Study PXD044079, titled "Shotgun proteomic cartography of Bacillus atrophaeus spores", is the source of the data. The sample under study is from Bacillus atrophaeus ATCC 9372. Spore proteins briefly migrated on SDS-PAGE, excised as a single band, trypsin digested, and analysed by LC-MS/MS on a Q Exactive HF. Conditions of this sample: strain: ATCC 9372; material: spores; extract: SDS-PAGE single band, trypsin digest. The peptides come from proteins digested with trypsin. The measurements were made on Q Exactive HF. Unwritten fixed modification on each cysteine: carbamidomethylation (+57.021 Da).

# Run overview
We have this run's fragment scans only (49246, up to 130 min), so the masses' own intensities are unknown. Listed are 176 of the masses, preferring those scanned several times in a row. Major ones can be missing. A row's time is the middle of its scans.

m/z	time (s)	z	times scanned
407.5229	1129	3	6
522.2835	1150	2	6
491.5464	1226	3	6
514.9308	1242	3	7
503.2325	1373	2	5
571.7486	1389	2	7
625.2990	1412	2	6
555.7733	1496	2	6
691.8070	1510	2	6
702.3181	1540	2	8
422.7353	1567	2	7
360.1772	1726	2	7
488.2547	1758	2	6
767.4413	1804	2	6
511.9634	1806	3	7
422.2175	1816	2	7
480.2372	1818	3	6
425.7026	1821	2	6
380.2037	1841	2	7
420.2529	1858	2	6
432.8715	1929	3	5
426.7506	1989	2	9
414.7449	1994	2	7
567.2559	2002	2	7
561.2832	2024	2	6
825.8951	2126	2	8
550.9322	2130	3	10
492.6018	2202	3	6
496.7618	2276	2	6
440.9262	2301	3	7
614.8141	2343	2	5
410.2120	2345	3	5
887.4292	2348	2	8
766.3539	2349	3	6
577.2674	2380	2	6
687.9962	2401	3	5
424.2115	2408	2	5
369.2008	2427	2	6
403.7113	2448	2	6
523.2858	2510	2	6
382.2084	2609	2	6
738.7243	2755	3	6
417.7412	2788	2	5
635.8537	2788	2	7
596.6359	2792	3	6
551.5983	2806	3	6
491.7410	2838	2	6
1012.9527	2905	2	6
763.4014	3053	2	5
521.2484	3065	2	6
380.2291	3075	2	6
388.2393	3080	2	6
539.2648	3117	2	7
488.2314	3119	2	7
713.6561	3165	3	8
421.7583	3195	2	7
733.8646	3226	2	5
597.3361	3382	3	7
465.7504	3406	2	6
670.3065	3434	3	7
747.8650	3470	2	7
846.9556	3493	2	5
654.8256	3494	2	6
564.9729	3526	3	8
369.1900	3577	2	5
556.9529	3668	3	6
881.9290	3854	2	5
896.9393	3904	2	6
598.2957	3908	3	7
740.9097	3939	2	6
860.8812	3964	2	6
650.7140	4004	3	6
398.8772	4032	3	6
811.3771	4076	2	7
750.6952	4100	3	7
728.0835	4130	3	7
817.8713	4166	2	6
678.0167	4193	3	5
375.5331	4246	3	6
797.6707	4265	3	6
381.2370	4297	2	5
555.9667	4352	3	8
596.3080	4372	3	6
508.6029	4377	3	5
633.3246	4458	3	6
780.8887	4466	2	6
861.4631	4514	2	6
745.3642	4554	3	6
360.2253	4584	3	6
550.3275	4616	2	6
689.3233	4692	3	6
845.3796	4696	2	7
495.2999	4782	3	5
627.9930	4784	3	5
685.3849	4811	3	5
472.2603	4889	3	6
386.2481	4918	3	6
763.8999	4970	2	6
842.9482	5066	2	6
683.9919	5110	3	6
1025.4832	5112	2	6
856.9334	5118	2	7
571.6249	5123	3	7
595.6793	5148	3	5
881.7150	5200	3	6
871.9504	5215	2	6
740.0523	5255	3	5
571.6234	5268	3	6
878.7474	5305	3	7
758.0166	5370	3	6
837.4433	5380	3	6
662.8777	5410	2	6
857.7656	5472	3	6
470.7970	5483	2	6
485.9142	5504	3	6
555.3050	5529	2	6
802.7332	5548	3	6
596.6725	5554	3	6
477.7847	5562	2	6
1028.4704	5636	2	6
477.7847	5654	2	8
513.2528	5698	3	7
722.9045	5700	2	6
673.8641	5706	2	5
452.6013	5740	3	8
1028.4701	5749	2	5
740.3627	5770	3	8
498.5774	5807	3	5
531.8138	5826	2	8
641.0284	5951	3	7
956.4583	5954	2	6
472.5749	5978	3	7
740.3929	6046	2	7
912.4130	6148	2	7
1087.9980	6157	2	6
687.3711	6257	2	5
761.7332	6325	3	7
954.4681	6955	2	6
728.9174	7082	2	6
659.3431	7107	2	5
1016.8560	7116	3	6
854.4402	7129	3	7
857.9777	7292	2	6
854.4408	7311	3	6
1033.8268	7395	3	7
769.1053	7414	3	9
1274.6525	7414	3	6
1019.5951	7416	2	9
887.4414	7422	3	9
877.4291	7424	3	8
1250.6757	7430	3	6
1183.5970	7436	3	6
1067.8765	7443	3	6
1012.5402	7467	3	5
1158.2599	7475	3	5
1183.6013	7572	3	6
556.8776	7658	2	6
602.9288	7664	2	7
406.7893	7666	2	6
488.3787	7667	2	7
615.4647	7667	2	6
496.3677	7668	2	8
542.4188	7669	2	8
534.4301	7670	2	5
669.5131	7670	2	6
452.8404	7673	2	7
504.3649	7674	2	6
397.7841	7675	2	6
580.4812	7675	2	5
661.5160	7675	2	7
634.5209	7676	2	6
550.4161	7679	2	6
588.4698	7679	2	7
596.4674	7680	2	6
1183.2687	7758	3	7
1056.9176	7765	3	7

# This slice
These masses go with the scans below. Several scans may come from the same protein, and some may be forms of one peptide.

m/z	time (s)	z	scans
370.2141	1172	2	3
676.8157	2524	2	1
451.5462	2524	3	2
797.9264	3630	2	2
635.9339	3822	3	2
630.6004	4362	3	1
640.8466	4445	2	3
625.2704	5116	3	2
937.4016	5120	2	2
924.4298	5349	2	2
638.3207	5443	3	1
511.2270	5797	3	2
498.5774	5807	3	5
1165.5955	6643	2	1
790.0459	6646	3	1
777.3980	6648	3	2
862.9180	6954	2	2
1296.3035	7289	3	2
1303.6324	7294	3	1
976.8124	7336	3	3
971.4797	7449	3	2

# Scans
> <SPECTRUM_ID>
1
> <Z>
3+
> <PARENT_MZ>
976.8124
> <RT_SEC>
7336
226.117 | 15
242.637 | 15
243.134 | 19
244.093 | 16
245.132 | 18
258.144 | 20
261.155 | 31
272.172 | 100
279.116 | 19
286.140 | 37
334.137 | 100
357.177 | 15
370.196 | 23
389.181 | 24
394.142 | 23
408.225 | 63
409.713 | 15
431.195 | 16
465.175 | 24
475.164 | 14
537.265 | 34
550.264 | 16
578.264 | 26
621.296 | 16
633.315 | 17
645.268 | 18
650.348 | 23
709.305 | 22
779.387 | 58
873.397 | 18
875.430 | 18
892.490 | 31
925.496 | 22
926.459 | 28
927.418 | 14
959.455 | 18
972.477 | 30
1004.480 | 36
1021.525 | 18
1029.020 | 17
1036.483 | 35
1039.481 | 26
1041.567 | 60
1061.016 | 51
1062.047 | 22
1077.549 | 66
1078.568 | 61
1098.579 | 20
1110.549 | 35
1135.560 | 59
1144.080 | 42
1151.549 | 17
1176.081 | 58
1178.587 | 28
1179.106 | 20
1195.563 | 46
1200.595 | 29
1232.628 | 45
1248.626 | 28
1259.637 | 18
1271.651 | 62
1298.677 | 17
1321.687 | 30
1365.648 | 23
Possible sequences:
#1 ADFMLMVLRPTM[Oxidation]EELNEIELEFNK, almost certain, 99%
Source protein: Coproheme decarboxylase (chdC, A0ABN3ZEB8)
Explained peaks: 243.134 = internal-EL, 244.093 = internal-NE, 245.132 = internal-ML, 261.155 = y2, 279.116 = internal-FM, 334.137 = b3, 357.177 = internal-ELN, 394.142 = internal-DFM, 408.225 = y3, 465.175 = b4, 537.265 = y4, 550.264 = a5, 578.264 = b5, 633.315 = y5-NH3, 650.348 = y5, 709.305 = b6, 779.387 = y6, 892.490 = y7, 1004.480 = y16^2, 1021.525 = y8, 1029.020 = y17-CH4SO^2, 1061.016 = y17^2, 1077.549 = b9, 1078.568 = y18-CH4SO^2, 1110.549 = y18^2, 1135.560 = y9, 1144.080 = y19-CH4SO^2, 1176.081 = y19^2, 1232.628 = y20^2, 1248.626 = y10

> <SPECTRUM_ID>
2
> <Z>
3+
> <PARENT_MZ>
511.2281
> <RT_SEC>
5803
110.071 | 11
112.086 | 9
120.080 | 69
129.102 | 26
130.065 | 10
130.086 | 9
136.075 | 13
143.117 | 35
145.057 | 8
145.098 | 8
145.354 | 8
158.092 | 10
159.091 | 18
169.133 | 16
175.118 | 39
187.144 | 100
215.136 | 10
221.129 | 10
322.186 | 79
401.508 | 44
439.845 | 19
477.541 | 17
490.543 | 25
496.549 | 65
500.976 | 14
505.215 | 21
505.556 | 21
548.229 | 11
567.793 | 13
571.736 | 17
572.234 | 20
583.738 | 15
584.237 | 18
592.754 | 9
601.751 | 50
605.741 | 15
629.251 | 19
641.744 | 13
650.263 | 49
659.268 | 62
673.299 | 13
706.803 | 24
Possible sequences: no reliable match

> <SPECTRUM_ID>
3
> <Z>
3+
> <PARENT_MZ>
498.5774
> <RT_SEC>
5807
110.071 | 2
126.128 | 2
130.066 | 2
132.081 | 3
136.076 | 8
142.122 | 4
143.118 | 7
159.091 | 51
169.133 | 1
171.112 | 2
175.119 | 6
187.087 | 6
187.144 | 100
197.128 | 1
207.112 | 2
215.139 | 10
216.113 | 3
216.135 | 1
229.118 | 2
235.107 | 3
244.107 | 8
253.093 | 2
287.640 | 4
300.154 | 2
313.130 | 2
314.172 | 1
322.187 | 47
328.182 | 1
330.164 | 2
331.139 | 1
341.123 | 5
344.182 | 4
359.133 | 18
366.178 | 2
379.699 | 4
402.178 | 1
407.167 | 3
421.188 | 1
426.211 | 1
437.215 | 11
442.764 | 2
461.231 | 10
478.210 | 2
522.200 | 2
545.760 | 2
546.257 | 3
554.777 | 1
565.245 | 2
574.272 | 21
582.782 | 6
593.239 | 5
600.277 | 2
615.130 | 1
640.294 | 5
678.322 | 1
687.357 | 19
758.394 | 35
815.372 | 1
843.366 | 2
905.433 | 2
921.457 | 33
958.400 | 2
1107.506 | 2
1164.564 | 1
Possible sequences:
#1 TLDGWYALHDFR, almost certain, 99%
Source protein: Coproheme decarboxylase (chdC, A0ABN3ZEB8)
Explained peaks: 110.071 = imm(H), 136.076 = imm(Y), 159.091 = imm(W), 175.119 = y1, 187.144 = a2, 197.128 = b2-H2O, 207.112 = internal-YA-CO, 215.139 = b2, 216.113 = internal-GW-CO, 229.118 = internal-LD, 235.107 = internal-YA, 244.107 = internal-GW, 253.093 = internal-HD, 287.640 = y4^2, 322.187 = y2, 330.164 = b3, 344.182 = y5^2, 359.133 = internal-DGW, 366.178 = internal-LHD, 379.699 = y6^2, 421.188 = internal-WYA, 437.215 = y3, 461.231 = y7^2, 478.210 = internal-GWYA, 522.200 = internal-DGWY, 545.760 = y8-NH3^2, 546.257 = y8-NH3^2+i, 574.272 = y4, 582.782 = y9^2, 640.294 = y10^2, 687.357 = y5, 758.394 = y6, 921.457 = y7, 1164.564 = y9

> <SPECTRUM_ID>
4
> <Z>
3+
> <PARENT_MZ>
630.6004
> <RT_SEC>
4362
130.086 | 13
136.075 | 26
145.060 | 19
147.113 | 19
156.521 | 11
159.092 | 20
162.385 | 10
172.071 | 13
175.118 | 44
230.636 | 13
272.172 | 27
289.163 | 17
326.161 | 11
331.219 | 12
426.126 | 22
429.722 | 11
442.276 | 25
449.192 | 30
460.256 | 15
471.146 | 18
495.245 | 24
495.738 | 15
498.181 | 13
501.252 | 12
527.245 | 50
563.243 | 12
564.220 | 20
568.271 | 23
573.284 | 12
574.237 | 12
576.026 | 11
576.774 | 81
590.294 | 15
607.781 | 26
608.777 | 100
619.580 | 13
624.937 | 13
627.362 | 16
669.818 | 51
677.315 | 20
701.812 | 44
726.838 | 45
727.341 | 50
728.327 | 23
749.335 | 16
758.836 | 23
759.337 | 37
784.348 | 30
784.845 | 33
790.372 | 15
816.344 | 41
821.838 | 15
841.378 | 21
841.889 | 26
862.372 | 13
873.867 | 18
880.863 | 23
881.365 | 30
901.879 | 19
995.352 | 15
Possible sequences:
#1 SGNDNWYM[Oxidation]LSMDERR, about even, 55%
#2 SGNDNWYMLSM[Oxidation]DERR, about even, 40%
Source protein: Coproheme decarboxylase (chdC, A0ABN3ZEB8)
Explained peaks (first sequence): 136.075 = imm(Y), 145.060 = b2, 159.092 = imm(W), 175.118 = y1, 230.636 = y3^2, 331.219 = y2, 460.256 = y3, 471.146 = b5-NH3, 495.245 = y8-CH4SO^2, 527.245 = y8^2, 576.774 = y9-CH4SO^2, 608.777 = y9^2, 669.818 = y10-CH4SO^2, 701.812 = y10^2, 726.838 = y11-CH4SO^2, 727.341 = y11-CH4SO^2+i, 758.836 = y11^2, 759.337 = y11^2+i, 784.348 = y12-CH4SO^2, 784.845 = y12-CH4SO^2+i, 816.344 = y12^2, 901.879 = y14^2

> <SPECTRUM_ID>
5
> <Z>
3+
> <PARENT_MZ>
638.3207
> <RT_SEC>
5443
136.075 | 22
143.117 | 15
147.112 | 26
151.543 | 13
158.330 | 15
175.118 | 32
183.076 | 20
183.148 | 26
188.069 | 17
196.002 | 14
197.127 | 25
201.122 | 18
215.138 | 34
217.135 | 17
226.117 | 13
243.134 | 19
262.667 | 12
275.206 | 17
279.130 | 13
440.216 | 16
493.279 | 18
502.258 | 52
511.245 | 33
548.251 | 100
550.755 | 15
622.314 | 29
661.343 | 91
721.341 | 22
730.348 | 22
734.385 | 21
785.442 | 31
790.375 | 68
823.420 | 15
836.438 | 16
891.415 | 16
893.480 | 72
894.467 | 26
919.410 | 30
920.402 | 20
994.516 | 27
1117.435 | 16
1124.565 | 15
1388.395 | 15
Possible sequences: unknown

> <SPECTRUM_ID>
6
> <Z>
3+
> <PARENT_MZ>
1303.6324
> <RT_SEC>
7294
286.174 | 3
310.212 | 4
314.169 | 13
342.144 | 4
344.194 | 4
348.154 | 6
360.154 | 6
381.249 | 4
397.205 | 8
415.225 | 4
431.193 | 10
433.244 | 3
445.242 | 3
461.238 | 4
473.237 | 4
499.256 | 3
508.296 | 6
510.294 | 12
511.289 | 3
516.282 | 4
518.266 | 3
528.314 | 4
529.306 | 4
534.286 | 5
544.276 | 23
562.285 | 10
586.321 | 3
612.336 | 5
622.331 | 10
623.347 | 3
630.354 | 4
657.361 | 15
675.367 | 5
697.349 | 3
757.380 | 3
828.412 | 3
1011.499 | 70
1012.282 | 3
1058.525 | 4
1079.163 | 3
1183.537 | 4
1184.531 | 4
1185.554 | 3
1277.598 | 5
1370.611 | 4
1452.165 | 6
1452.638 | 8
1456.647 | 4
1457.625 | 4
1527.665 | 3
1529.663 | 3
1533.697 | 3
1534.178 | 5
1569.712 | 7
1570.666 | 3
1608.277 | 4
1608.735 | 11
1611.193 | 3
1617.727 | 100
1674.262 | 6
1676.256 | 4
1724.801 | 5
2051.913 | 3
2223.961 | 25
Possible sequences:
#1 LAEFTIPAYSYVSVVELSNYLASGEGDPYENPHVR + a sodium ion in place of a proton (+21.982 Da) (site open), about even, 40%
Source protein: Coproheme decarboxylase (chdC, A0ABN3ZEB8), if the peptide is right
Explained peaks: 286.174 = a3, 314.169 = b3, 348.154 = internal-AEF, 433.244 = a4, 445.242 = internal-IPAY, 461.238 = b4, 508.296 = y4, 534.286 = a5, 544.276 = b5-H2O, 562.285 = b5, 622.331 = y5, 657.361 = b6-H2O, 675.367 = b6, 1011.499 = y8, 1183.537 = y10, 1184.531 = y21^2, 1277.598 = y23^2, 1452.165 = y26^2, 1456.647 = y13, 1527.665 = y14, 1533.697 = y27^2, 1608.735 = y29-H2O^2, 1617.727 = y29^2, 1674.262 = y30^2, 1724.801 = y31^2

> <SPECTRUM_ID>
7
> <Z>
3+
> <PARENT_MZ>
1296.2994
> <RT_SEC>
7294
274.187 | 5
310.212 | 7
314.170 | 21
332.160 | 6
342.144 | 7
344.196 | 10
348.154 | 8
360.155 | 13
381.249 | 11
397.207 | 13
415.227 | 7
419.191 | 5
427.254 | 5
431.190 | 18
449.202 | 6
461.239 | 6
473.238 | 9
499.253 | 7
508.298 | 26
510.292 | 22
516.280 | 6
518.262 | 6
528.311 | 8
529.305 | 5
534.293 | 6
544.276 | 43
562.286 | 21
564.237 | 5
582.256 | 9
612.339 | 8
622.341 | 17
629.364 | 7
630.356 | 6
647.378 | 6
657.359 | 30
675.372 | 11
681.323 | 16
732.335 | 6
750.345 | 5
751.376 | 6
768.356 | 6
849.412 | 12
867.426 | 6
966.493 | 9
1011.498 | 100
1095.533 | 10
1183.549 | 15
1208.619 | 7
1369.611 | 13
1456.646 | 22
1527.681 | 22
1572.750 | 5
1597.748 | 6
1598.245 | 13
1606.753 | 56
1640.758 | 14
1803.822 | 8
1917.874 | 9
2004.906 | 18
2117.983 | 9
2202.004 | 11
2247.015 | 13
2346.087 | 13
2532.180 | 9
Possible sequences:
#1 LAEFTIPAYSYVSVVELSNYLASGEGDPYENPHVR, almost certain, 99%
Source protein: Coproheme decarboxylase (chdC, A0ABN3ZEB8)
Explained peaks: 274.187 = y2, 314.170 = b3, 332.160 = internal-PAY, 348.154 = internal-AEF, 419.191 = internal-PAYS, 449.202 = internal-AEFT, 461.239 = b4, 508.298 = y4, 534.293 = a5, 544.276 = b5-H2O, 562.286 = b5, 582.256 = internal-PAYSY, 622.341 = y5, 647.378 = a6, 657.359 = b6-H2O, 675.372 = b6, 681.323 = internal-PAYSYV, 751.376 = y6, 1011.498 = y8, 1183.549 = y10, 1369.611 = y12, 1456.646 = y13, 1527.681 = y14, 1597.748 = y29-H2O^2, 1598.245 = y29-NH3^2, 1606.753 = y29^2, 1640.758 = y15, 1803.822 = y16, 1917.874 = y17, 2004.906 = y18, 2117.983 = y19, 2247.015 = y20, 2346.087 = y21, 2532.180 = y23

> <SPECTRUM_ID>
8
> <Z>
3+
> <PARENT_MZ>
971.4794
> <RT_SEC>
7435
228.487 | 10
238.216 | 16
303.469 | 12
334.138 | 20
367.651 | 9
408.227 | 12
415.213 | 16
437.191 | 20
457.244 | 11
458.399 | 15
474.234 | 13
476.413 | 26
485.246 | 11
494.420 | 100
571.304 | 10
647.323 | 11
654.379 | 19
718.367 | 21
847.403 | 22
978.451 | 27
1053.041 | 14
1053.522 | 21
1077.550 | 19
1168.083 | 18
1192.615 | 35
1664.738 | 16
Relative to scan 1, this peptide measures about 16.00 Da lighter. Shared peaks include that scan's b3, b9 and y3. Shifted by that mass, divided by the ion's charge: that scan's y19^2 to 1168.083.
Possible sequences:
#1 ADFMLMVLRPTMEELNEIELEFNK, about even, 60%
Source protein: Coproheme decarboxylase (chdC, A0ABN3ZEB8), if the peptide is right
Explained peaks: 334.138 = b3, 408.227 = y3, 1053.041 = y17^2, 1077.550 = b9, 1168.083 = y19^2

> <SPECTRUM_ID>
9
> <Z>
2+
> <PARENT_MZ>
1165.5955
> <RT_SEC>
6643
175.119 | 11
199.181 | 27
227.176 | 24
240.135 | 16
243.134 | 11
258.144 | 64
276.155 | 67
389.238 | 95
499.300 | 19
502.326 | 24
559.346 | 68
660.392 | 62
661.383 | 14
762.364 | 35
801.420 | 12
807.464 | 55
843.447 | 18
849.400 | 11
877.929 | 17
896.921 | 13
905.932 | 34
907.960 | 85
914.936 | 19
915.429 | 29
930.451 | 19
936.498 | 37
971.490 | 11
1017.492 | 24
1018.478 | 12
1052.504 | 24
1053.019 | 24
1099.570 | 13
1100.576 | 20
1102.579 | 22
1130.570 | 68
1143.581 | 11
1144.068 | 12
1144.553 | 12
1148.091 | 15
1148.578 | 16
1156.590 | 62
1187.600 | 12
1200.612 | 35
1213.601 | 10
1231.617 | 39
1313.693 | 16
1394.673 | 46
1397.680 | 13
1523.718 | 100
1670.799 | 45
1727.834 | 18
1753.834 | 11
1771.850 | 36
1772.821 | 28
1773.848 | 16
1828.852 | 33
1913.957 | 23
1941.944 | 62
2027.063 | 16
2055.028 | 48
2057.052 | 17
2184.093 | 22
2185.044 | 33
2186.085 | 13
Possible sequences:
#1 LLSSDERESITYEFTGLLEK, almost certain, 99%
Source protein: Coproheme decarboxylase (chdC, A0ABN3ZEB8)
Explained peaks: 199.181 = a2, 227.176 = b2, 243.134 = internal-LE, 258.144 = y2-H2O, 276.155 = y2, 389.238 = y3, 502.326 = y4, 559.346 = y5, 660.392 = y6, 762.364 = b13^2, 801.420 = b7, 807.464 = y7, 843.447 = y14^2, 905.932 = b16-H2O^2, 907.960 = y15^2, 914.936 = b16^2, 930.451 = b8, 936.498 = y8, 971.490 = b17^2, 1017.492 = b9, 1052.504 = y18^2, 1099.570 = y9, 1102.579 = a10, 1130.570 = b10, 1156.590 = p-H2O^2, 1200.612 = y10, 1213.601 = b11-H2O, 1231.617 = b11, 1313.693 = y11, 1394.673 = b12, 1523.718 = b13, 1670.799 = b14, 1753.834 = b15-H2O, 1771.850 = b15, 1828.852 = b16, 1913.957 = a17, 1941.944 = b17, 2055.028 = b18, 2184.093 = b19

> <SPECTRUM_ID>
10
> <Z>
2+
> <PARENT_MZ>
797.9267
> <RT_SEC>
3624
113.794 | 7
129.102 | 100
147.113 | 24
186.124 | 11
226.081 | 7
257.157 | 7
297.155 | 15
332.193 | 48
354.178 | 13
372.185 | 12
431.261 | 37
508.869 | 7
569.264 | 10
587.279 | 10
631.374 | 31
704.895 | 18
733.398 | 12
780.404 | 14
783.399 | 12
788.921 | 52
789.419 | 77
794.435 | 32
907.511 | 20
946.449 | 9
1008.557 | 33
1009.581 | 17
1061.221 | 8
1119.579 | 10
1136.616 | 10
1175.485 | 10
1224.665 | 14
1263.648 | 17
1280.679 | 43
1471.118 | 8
Possible sequences:
#1 EGKGSQTLYSIVGQK, almost certain, 99%
Source protein: Coproheme decarboxylase (chdC, A0ABN3ZEB8)
Explained peaks: 129.102 = y1-H2O, 147.113 = y1, 186.124 = internal-GK, 257.157 = y2-H2O, 297.155 = b3-H2O, 332.193 = y3, 354.178 = b4-H2O, 372.185 = b4, 431.261 = y4, 569.264 = b6-H2O, 587.279 = b6, 631.374 = y6, 704.895 = y13^2, 733.398 = y14^2, 783.399 = b8-H2O, 788.921 = p-H2O^2, 789.419 = p-NH3^2, 794.435 = y7, 907.511 = y8, 946.449 = b9-H2O, 1008.557 = y9, 1119.579 = y10-NH3, 1136.616 = y10, 1263.648 = b12, 1280.679 = y12

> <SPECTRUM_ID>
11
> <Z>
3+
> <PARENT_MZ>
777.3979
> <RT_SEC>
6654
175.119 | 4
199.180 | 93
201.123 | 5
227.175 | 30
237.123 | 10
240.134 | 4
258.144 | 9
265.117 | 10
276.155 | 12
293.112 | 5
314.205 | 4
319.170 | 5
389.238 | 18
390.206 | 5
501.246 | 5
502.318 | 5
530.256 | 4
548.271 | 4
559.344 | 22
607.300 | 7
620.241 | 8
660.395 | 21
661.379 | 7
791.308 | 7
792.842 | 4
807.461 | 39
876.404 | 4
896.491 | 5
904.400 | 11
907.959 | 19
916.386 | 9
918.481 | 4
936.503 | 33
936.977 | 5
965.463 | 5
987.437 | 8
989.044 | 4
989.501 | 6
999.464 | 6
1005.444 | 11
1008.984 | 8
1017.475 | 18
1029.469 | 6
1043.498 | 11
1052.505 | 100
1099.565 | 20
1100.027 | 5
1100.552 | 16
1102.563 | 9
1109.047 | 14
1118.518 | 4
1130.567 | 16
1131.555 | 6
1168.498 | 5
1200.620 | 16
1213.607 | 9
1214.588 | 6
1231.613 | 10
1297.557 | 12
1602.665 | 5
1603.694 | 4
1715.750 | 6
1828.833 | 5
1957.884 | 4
The same neutral mass as scan 9, at another charge and at about the same time. Shared peaks include that scan's y5, y6, y7, y8, y9, y10, y15^2 and y18^2.
Possible sequences:
#1 LLSSDERESITYEFTGLLEK, almost certain, 99%
Source protein: Coproheme decarboxylase (chdC, A0ABN3ZEB8)
Explained peaks: 199.180 = a2, 201.123 = internal-LS, 227.175 = b2, 237.123 = internal-TY-CO, 258.144 = y2-H2O, 265.117 = internal-TY, 276.155 = y2, 293.112 = internal-YE, 314.205 = b3, 389.238 = y3, 502.318 = y4, 559.344 = y5, 607.300 = b11-H2O^2, 660.395 = y6, 807.461 = y7, 907.959 = y15^2, 918.481 = y8-H2O, 936.503 = y8, 965.463 = y16^2, 999.464 = b9-H2O, 1008.984 = y17^2, 1017.475 = b9, 1043.498 = y18-H2O^2, 1052.505 = y18^2, 1099.565 = y9, 1109.047 = y19^2, 1130.567 = b10, 1200.620 = y10, 1213.607 = b11-H2O, 1214.588 = b11-NH3, 1231.613 = b11

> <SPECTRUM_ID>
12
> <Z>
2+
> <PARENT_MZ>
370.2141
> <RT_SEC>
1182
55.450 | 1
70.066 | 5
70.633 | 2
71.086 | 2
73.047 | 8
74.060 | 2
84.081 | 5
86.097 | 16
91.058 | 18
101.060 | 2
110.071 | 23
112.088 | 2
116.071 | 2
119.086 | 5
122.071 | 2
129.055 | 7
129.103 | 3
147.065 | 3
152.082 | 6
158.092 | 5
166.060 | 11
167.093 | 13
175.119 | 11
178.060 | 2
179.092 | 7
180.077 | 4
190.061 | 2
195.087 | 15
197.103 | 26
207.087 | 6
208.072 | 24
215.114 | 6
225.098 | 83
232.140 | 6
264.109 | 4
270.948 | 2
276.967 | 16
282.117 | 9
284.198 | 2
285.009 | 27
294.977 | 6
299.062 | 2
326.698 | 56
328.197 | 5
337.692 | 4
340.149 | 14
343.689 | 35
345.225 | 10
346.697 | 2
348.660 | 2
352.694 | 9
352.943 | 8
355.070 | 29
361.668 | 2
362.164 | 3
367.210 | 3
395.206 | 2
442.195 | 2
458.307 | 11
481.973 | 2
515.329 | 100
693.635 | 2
Possible sequences:
#1 SHGLIGR, almost certain, 99%
Source protein: Coproheme decarboxylase (chdC, A0ABN3ZEB8)
Explained peaks: 86.097 = imm(L/I), 110.071 = imm(H), 112.088 = imm(R-NH3), 158.092 = y1-NH3, 167.093 = internal-HG-CO, 175.119 = y1, 195.087 = internal-HG, 197.103 = a2, 207.087 = b2-H2O, 215.114 = y2-NH3, 225.098 = b2, 232.140 = y2, 264.109 = b3-H2O, 282.117 = b3, 284.198 = internal-GLI, 326.698 = y6^2, 328.197 = y3-NH3, 345.225 = y3, 367.210 = a4, 395.206 = b4, 458.307 = y4, 515.329 = y5

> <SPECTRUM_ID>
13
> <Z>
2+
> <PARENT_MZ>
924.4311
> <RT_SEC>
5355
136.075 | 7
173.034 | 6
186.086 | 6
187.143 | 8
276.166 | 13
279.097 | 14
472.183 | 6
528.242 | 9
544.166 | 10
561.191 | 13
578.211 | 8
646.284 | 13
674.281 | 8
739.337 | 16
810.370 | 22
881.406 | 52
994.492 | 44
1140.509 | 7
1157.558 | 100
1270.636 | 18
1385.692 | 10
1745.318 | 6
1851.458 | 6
Possible sequences: no peptide assigned

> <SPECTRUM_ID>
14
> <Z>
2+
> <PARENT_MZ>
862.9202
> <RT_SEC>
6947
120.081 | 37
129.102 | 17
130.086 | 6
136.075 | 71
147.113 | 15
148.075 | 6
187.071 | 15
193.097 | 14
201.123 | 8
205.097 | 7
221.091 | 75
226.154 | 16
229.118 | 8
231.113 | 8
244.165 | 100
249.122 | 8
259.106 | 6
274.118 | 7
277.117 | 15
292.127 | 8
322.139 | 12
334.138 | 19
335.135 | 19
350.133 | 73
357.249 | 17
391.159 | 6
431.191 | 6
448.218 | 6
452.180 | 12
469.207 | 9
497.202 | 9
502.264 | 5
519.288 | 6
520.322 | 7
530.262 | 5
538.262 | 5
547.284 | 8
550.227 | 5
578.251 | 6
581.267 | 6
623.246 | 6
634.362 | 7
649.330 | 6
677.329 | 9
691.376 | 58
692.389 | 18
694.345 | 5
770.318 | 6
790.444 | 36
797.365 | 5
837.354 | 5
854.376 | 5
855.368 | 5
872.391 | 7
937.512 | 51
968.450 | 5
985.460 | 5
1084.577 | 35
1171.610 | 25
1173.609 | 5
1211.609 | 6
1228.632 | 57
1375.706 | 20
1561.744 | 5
Possible sequences:
#1 YGEFGSFFVGNYLPK, almost certain, 99%
Source protein: Coproheme decarboxylase (chdC, A0ABN3ZEB8)
Explained peaks: 120.081 = imm(F), 129.102 = y1-H2O, 130.086 = y1-NH3, 136.075 = imm(Y), 147.113 = y1, 187.071 = internal-GE, 193.097 = a2, 205.097 = internal-FG, 221.091 = b2, 226.154 = y2-H2O, 244.165 = y2, 249.122 = internal-EF-CO, 259.106 = internal-EF-H2O, 274.118 = internal-FGS-H2O, 277.117 = internal-EF, 292.127 = internal-FGS, 322.139 = a3, 334.138 = internal-GEF, 335.135 = internal-GNY, 350.133 = b3, 357.249 = y3, 391.159 = internal-GEFG, 448.218 = internal-GNYL, 469.207 = a4, 497.202 = b4, 623.246 = b6-H2O, 691.376 = y6, 770.318 = b7-H2O, 790.444 = y7, 937.512 = y8, 1084.577 = y9, 1171.610 = y10, 1211.609 = y11-NH3, 1228.632 = y11, 1375.706 = y12

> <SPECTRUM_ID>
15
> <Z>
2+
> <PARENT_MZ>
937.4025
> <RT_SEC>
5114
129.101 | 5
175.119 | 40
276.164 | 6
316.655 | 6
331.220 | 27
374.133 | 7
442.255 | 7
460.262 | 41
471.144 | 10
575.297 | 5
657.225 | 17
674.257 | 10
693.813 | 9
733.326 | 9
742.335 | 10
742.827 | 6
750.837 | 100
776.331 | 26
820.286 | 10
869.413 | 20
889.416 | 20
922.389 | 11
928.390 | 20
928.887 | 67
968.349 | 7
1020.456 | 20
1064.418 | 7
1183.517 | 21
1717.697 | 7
Possible sequences:
#1 SGNDNWYMLSMDERR, almost certain, 99%
Source protein: Coproheme decarboxylase (chdC, A0ABN3ZEB8)
Explained peaks: 175.119 = y1, 331.220 = y2, 374.133 = b4, 442.255 = y3-H2O, 460.262 = y3, 471.144 = b5-NH3, 575.297 = y4, 657.225 = b6-NH3, 674.257 = b6, 693.813 = y10^2, 742.335 = y11-NH3^2, 750.837 = y11^2, 776.331 = y6-NH3, 820.286 = b7-NH3, 889.416 = y7-NH3, 928.390 = p-H2O^2, 928.887 = p-NH3^2, 968.349 = b8, 1020.456 = y8-NH3, 1064.418 = b9-NH3, 1183.517 = y9-NH3

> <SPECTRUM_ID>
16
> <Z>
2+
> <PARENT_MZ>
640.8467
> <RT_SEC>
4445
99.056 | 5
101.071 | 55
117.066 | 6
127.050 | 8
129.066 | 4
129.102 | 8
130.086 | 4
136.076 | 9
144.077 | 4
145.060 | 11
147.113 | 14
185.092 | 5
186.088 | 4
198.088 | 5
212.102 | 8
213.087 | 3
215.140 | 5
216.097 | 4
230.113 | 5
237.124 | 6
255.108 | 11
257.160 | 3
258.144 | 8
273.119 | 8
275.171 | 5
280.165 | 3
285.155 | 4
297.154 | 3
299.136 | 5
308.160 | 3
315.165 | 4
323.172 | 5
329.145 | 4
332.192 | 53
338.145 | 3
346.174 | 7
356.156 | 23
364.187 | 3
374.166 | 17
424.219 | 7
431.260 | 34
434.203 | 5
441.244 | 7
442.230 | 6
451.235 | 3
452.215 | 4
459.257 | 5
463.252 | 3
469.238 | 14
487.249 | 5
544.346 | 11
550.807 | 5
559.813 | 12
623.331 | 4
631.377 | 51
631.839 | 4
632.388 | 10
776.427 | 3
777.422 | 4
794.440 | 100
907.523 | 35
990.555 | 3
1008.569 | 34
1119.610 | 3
Against scan 10, this peptide measures about 314.16 Da lighter. The peaks in common include that scan's y1, y3, y4, y6, y7, y8 and y9. Shifted by that mass: that scan's b6 to 273.119 (b3 here).
Possible sequences:
#1 GSQTLYSIVGQK, almost certain, 99%
Source protein: Coproheme decarboxylase (chdC, A0ABN3ZEB8)
Explained peaks: 101.071 = imm(Q), 117.066 = a2, 127.050 = b2-H2O, 129.102 = y1-H2O, 130.086 = y1-NH3, 136.076 = imm(Y), 145.060 = b2, 147.113 = y1, 186.088 = internal-GQ, 198.088 = internal-SQ-H2O, 212.102 = internal-QT-H2O, 215.140 = internal-TL, 216.097 = internal-SQ, 230.113 = internal-QT, 255.108 = b3-H2O, 257.160 = y2-H2O, 258.144 = y2-NH3, 273.119 = b3, 275.171 = y2, 285.155 = internal-VGQ, 315.165 = y3-NH3, 332.192 = y3, 346.174 = a4, 356.156 = b4-H2O, 364.187 = internal-LYS, 374.166 = b4, 431.260 = y4, 459.257 = a5, 463.252 = internal-YSIV, 469.238 = b5-H2O, 487.249 = b5, 544.346 = y5, 559.813 = y10-H2O^2, 631.377 = y6, 631.839 = p-H2O^2, 776.427 = y7-H2O, 794.440 = y7, 907.523 = y8, 990.555 = y9-H2O, 1008.569 = y9, 1119.610 = y10-NH3

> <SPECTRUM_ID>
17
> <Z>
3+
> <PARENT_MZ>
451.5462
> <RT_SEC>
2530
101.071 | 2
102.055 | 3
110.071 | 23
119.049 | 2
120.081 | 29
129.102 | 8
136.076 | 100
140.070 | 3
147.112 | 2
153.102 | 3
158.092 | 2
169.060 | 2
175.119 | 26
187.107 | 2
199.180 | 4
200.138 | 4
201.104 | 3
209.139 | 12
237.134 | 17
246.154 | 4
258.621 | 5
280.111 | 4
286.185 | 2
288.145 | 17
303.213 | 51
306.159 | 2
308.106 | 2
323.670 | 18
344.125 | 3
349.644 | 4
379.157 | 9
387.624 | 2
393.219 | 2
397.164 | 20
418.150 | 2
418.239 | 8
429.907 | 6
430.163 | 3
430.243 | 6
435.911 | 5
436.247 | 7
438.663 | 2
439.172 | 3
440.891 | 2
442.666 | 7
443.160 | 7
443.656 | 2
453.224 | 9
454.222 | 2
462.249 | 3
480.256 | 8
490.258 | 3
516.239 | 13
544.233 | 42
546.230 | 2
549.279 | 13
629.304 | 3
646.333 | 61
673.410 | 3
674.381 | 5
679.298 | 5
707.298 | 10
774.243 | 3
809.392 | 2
Possible sequences:
#1 HVCFYPMDKR, almost certain, 99%
Source protein: Coproheme decarboxylase (chdC, A0ABN3ZEB8)
Explained peaks: 110.071 = imm(H), 120.081 = imm(F), 136.076 = imm(Y), 158.092 = y1-NH3, 175.119 = y1, 209.139 = a2, 237.134 = b2, 280.111 = internal-CF-CO, 286.185 = y2-NH3, 303.213 = y2, 308.106 = internal-CF, 323.670 = y5^2, 344.125 = internal-PMD, 379.157 = b3-H2O, 397.164 = b3, 418.239 = y3, 516.239 = a4, 544.233 = b4, 549.279 = y4, 629.304 = y5-NH3, 646.333 = y5, 679.298 = a5, 707.298 = b5, 809.392 = y6

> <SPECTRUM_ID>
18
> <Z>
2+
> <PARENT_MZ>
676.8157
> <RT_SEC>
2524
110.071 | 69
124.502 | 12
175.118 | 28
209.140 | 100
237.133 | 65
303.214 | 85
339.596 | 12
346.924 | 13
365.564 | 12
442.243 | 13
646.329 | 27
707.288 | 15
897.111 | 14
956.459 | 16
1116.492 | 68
Same neutral mass as scan 17, at another charge and at about the same time. The peaks in common include that scan's b2, b5, y1, y2 and y5.
Possible sequences:
#1 HVCFYPMDKR, almost certain, 99%
Source protein: Coproheme decarboxylase (chdC, A0ABN3ZEB8)
Explained peaks: 110.071 = imm(H), 175.118 = y1, 209.140 = a2, 237.133 = b2, 303.214 = y2, 646.329 = y5, 707.288 = b5, 956.459 = y7, 1116.492 = y8

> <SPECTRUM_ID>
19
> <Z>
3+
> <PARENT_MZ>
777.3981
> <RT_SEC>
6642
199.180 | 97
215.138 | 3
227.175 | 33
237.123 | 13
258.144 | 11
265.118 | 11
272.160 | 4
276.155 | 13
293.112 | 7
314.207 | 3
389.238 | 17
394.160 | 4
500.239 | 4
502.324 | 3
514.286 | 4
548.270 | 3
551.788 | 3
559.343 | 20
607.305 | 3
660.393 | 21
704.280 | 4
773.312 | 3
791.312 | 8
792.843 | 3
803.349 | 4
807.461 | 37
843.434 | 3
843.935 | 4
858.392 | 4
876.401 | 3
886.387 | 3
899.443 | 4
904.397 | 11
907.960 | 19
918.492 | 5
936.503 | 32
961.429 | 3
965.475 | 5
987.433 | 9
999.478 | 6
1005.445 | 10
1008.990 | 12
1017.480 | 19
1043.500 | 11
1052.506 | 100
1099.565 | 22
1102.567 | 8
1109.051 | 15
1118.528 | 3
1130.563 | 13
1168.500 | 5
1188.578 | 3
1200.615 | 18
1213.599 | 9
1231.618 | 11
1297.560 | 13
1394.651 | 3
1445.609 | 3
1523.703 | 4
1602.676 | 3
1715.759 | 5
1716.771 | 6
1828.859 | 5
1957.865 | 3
Same precursor as scan 11 and at about the same time. Recurring here: that scan's y8, y9, y10, y15^2, y16^2, y17^2, y18^2 and y19^2.
Possible sequences:
#1 LLSSDERESITYEFTGLLEK, almost certain, 99%
Source protein: Coproheme decarboxylase (chdC, A0ABN3ZEB8)
Explained peaks: 199.180 = a2, 215.138 = internal-IT, 227.175 = b2, 237.123 = internal-TY-CO, 258.144 = y2-H2O, 265.118 = internal-TY, 272.160 = internal-TGL, 276.155 = y2, 293.112 = internal-YE, 314.207 = b3, 389.238 = y3, 394.160 = internal-TYE, 500.239 = b9-H2O^2, 502.324 = y4, 559.343 = y5, 607.305 = b11-H2O^2, 660.393 = y6, 807.461 = y7, 843.434 = y14^2, 843.935 = y14^2+i, 899.443 = y15-NH3^2, 907.960 = y15^2, 918.492 = y8-H2O, 936.503 = y8, 965.475 = y16^2, 999.478 = b9-H2O, 1008.990 = y17^2, 1017.480 = b9, 1043.500 = y18-H2O^2, 1052.506 = y18^2, 1099.565 = y9, 1102.567 = a10, 1109.051 = y19^2, 1130.563 = b10, 1200.615 = y10, 1213.599 = b11-H2O, 1231.618 = b11, 1828.859 = b16

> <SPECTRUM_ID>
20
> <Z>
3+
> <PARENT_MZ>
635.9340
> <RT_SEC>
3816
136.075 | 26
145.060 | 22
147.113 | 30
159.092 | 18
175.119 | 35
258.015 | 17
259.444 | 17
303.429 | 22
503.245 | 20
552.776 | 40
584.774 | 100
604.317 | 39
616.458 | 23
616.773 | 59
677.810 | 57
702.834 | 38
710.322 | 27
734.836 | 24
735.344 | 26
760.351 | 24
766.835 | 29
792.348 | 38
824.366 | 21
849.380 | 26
Possible sequences:
#1 SGNDNWYM[Oxidation]LSM[Oxidation]DERR, highly likely, 90%
Source protein: Coproheme decarboxylase (chdC, A0ABN3ZEB8)
Explained peaks: 136.075 = imm(Y), 145.060 = b2, 159.092 = imm(W), 175.119 = y1, 584.774 = y9-CH4SO^2, 616.773 = y9^2, 734.836 = y11-CH4SO^2, 735.344 = y11-CH4SO^2+i, 766.835 = y11^2

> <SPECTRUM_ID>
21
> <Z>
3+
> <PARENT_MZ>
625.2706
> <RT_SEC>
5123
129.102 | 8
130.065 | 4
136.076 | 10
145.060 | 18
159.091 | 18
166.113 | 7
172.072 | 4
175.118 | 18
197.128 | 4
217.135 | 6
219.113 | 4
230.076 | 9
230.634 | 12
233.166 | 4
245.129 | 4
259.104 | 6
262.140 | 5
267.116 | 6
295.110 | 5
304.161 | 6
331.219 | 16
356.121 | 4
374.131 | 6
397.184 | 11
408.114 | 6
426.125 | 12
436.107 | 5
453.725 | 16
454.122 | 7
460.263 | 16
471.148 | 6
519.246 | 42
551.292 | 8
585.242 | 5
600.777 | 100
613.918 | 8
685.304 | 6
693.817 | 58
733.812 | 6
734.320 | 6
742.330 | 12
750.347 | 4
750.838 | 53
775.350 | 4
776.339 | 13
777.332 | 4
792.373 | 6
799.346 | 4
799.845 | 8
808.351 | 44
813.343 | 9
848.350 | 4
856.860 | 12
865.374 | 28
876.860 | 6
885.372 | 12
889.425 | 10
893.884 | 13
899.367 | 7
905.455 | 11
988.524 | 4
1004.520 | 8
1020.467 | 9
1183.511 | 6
Same neutral mass as scan 15, at another charge and at about the same time. Shared peaks include scan 15's b4, y1, y2, y3, y10^2 and y11^2.
Possible sequences:
#1 SGNDNWYMLSMDERR, almost certain, 99%
Source protein: Coproheme decarboxylase (chdC, A0ABN3ZEB8)
Explained peaks: 136.076 = imm(Y), 145.060 = b2, 159.091 = imm(W), 166.113 = y2^2, 172.072 = internal-GN, 175.118 = y1, 217.135 = internal-ML-CO, 230.076 = internal-ND, 230.634 = y3^2, 245.129 = internal-ML, 259.104 = b3, 267.116 = internal-YM-CO, 295.110 = internal-YM, 331.219 = y2, 356.121 = b4-H2O, 374.131 = b4, 397.184 = y6^2, 453.725 = y7^2, 460.263 = y3, 471.148 = b5-NH3, 519.246 = y8^2, 600.777 = y9^2, 685.304 = y10-NH3^2, 693.817 = y10^2, 742.330 = y11-NH3^2, 750.838 = y11^2, 775.350 = y6-H2O, 776.339 = y6-NH3, 799.346 = y12-H2O^2, 799.845 = y12-NH3^2, 808.351 = y12^2, 856.860 = y13-NH3^2, 865.374 = y13^2, 885.372 = y14-NH3^2, 889.425 = y7-NH3, 893.884 = y14^2, 1020.467 = y8-NH3, 1183.511 = y9-NH3

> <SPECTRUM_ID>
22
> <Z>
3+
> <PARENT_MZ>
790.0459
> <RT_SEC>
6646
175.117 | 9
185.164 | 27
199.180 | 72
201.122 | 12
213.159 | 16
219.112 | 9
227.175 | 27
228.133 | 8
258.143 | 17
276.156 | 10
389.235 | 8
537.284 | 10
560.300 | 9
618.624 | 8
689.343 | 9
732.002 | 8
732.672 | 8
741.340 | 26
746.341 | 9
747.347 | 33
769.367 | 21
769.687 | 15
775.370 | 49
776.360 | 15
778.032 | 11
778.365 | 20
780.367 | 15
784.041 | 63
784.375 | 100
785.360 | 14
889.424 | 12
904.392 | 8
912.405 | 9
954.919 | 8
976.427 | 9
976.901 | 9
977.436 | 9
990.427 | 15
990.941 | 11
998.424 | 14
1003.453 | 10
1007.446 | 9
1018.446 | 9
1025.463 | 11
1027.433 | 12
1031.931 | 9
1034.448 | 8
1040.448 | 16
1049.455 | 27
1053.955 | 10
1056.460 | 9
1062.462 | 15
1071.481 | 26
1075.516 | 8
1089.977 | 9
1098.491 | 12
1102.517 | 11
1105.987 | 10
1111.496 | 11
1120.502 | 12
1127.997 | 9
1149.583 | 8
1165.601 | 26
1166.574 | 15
Possible sequences: no peptide assigned

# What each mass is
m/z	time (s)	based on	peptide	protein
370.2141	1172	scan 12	SHGLIGR	chdC
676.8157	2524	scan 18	HVCFYPMDKR	chdC
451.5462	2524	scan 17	HVCFYPMDKR	chdC
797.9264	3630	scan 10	EGKGSQTLYSIVGQK	chdC
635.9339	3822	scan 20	SGNDNWYM[Oxidation]LSM[Oxidation]DERR	chdC
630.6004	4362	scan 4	SGNDNWYM[Oxidation]LSMDERR (site uncertain)	chdC
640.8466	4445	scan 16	GSQTLYSIVGQK	chdC
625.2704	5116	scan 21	SGNDNWYMLSMDERR	chdC
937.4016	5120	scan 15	SGNDNWYMLSMDERR	chdC
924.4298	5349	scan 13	unknown	-
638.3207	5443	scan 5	unknown	-
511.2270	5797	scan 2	unknown	-
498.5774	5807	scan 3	TLDGWYALHDFR	chdC
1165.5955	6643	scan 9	LLSSDERESITYEFTGLLEK	chdC
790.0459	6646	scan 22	unknown	-
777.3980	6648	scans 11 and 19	LLSSDERESITYEFTGLLEK	chdC
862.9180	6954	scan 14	YGEFGSFFVGNYLPK	chdC
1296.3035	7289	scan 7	LAEFTIPAYSYVSVVELSNYLASGEGDPYENPHVR	chdC
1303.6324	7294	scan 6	LAEFTIPAYSYVSVVELSNYLASGEGDPYENPHVR with a sodium ion in place of a proton (+21.982 Da) (unlocalised) (only a guess)	chdC, if the peptide is right
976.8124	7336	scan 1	ADFMLMVLRPTM[Oxidation]EELNEIELEFNK	chdC
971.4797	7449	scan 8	ADFMLMVLRPTMEELNEIELEFNK (uncertain)	chdC, if the peptide is right

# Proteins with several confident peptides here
- Scans 1, 3, 4, 7, 9, 10, 11, 12, 14, 15, 16, 17, 18, 19, 20 and 21: 10 peptides of Coproheme decarboxylase (chdC, A0ABN3ZEB8). These scans cover residues 13-24, 33-52, 59-97, 100-134, 146-155, 157-171, 176-182 and 231-245 of its 254 residues. Scans 6 and 8 may belong here too.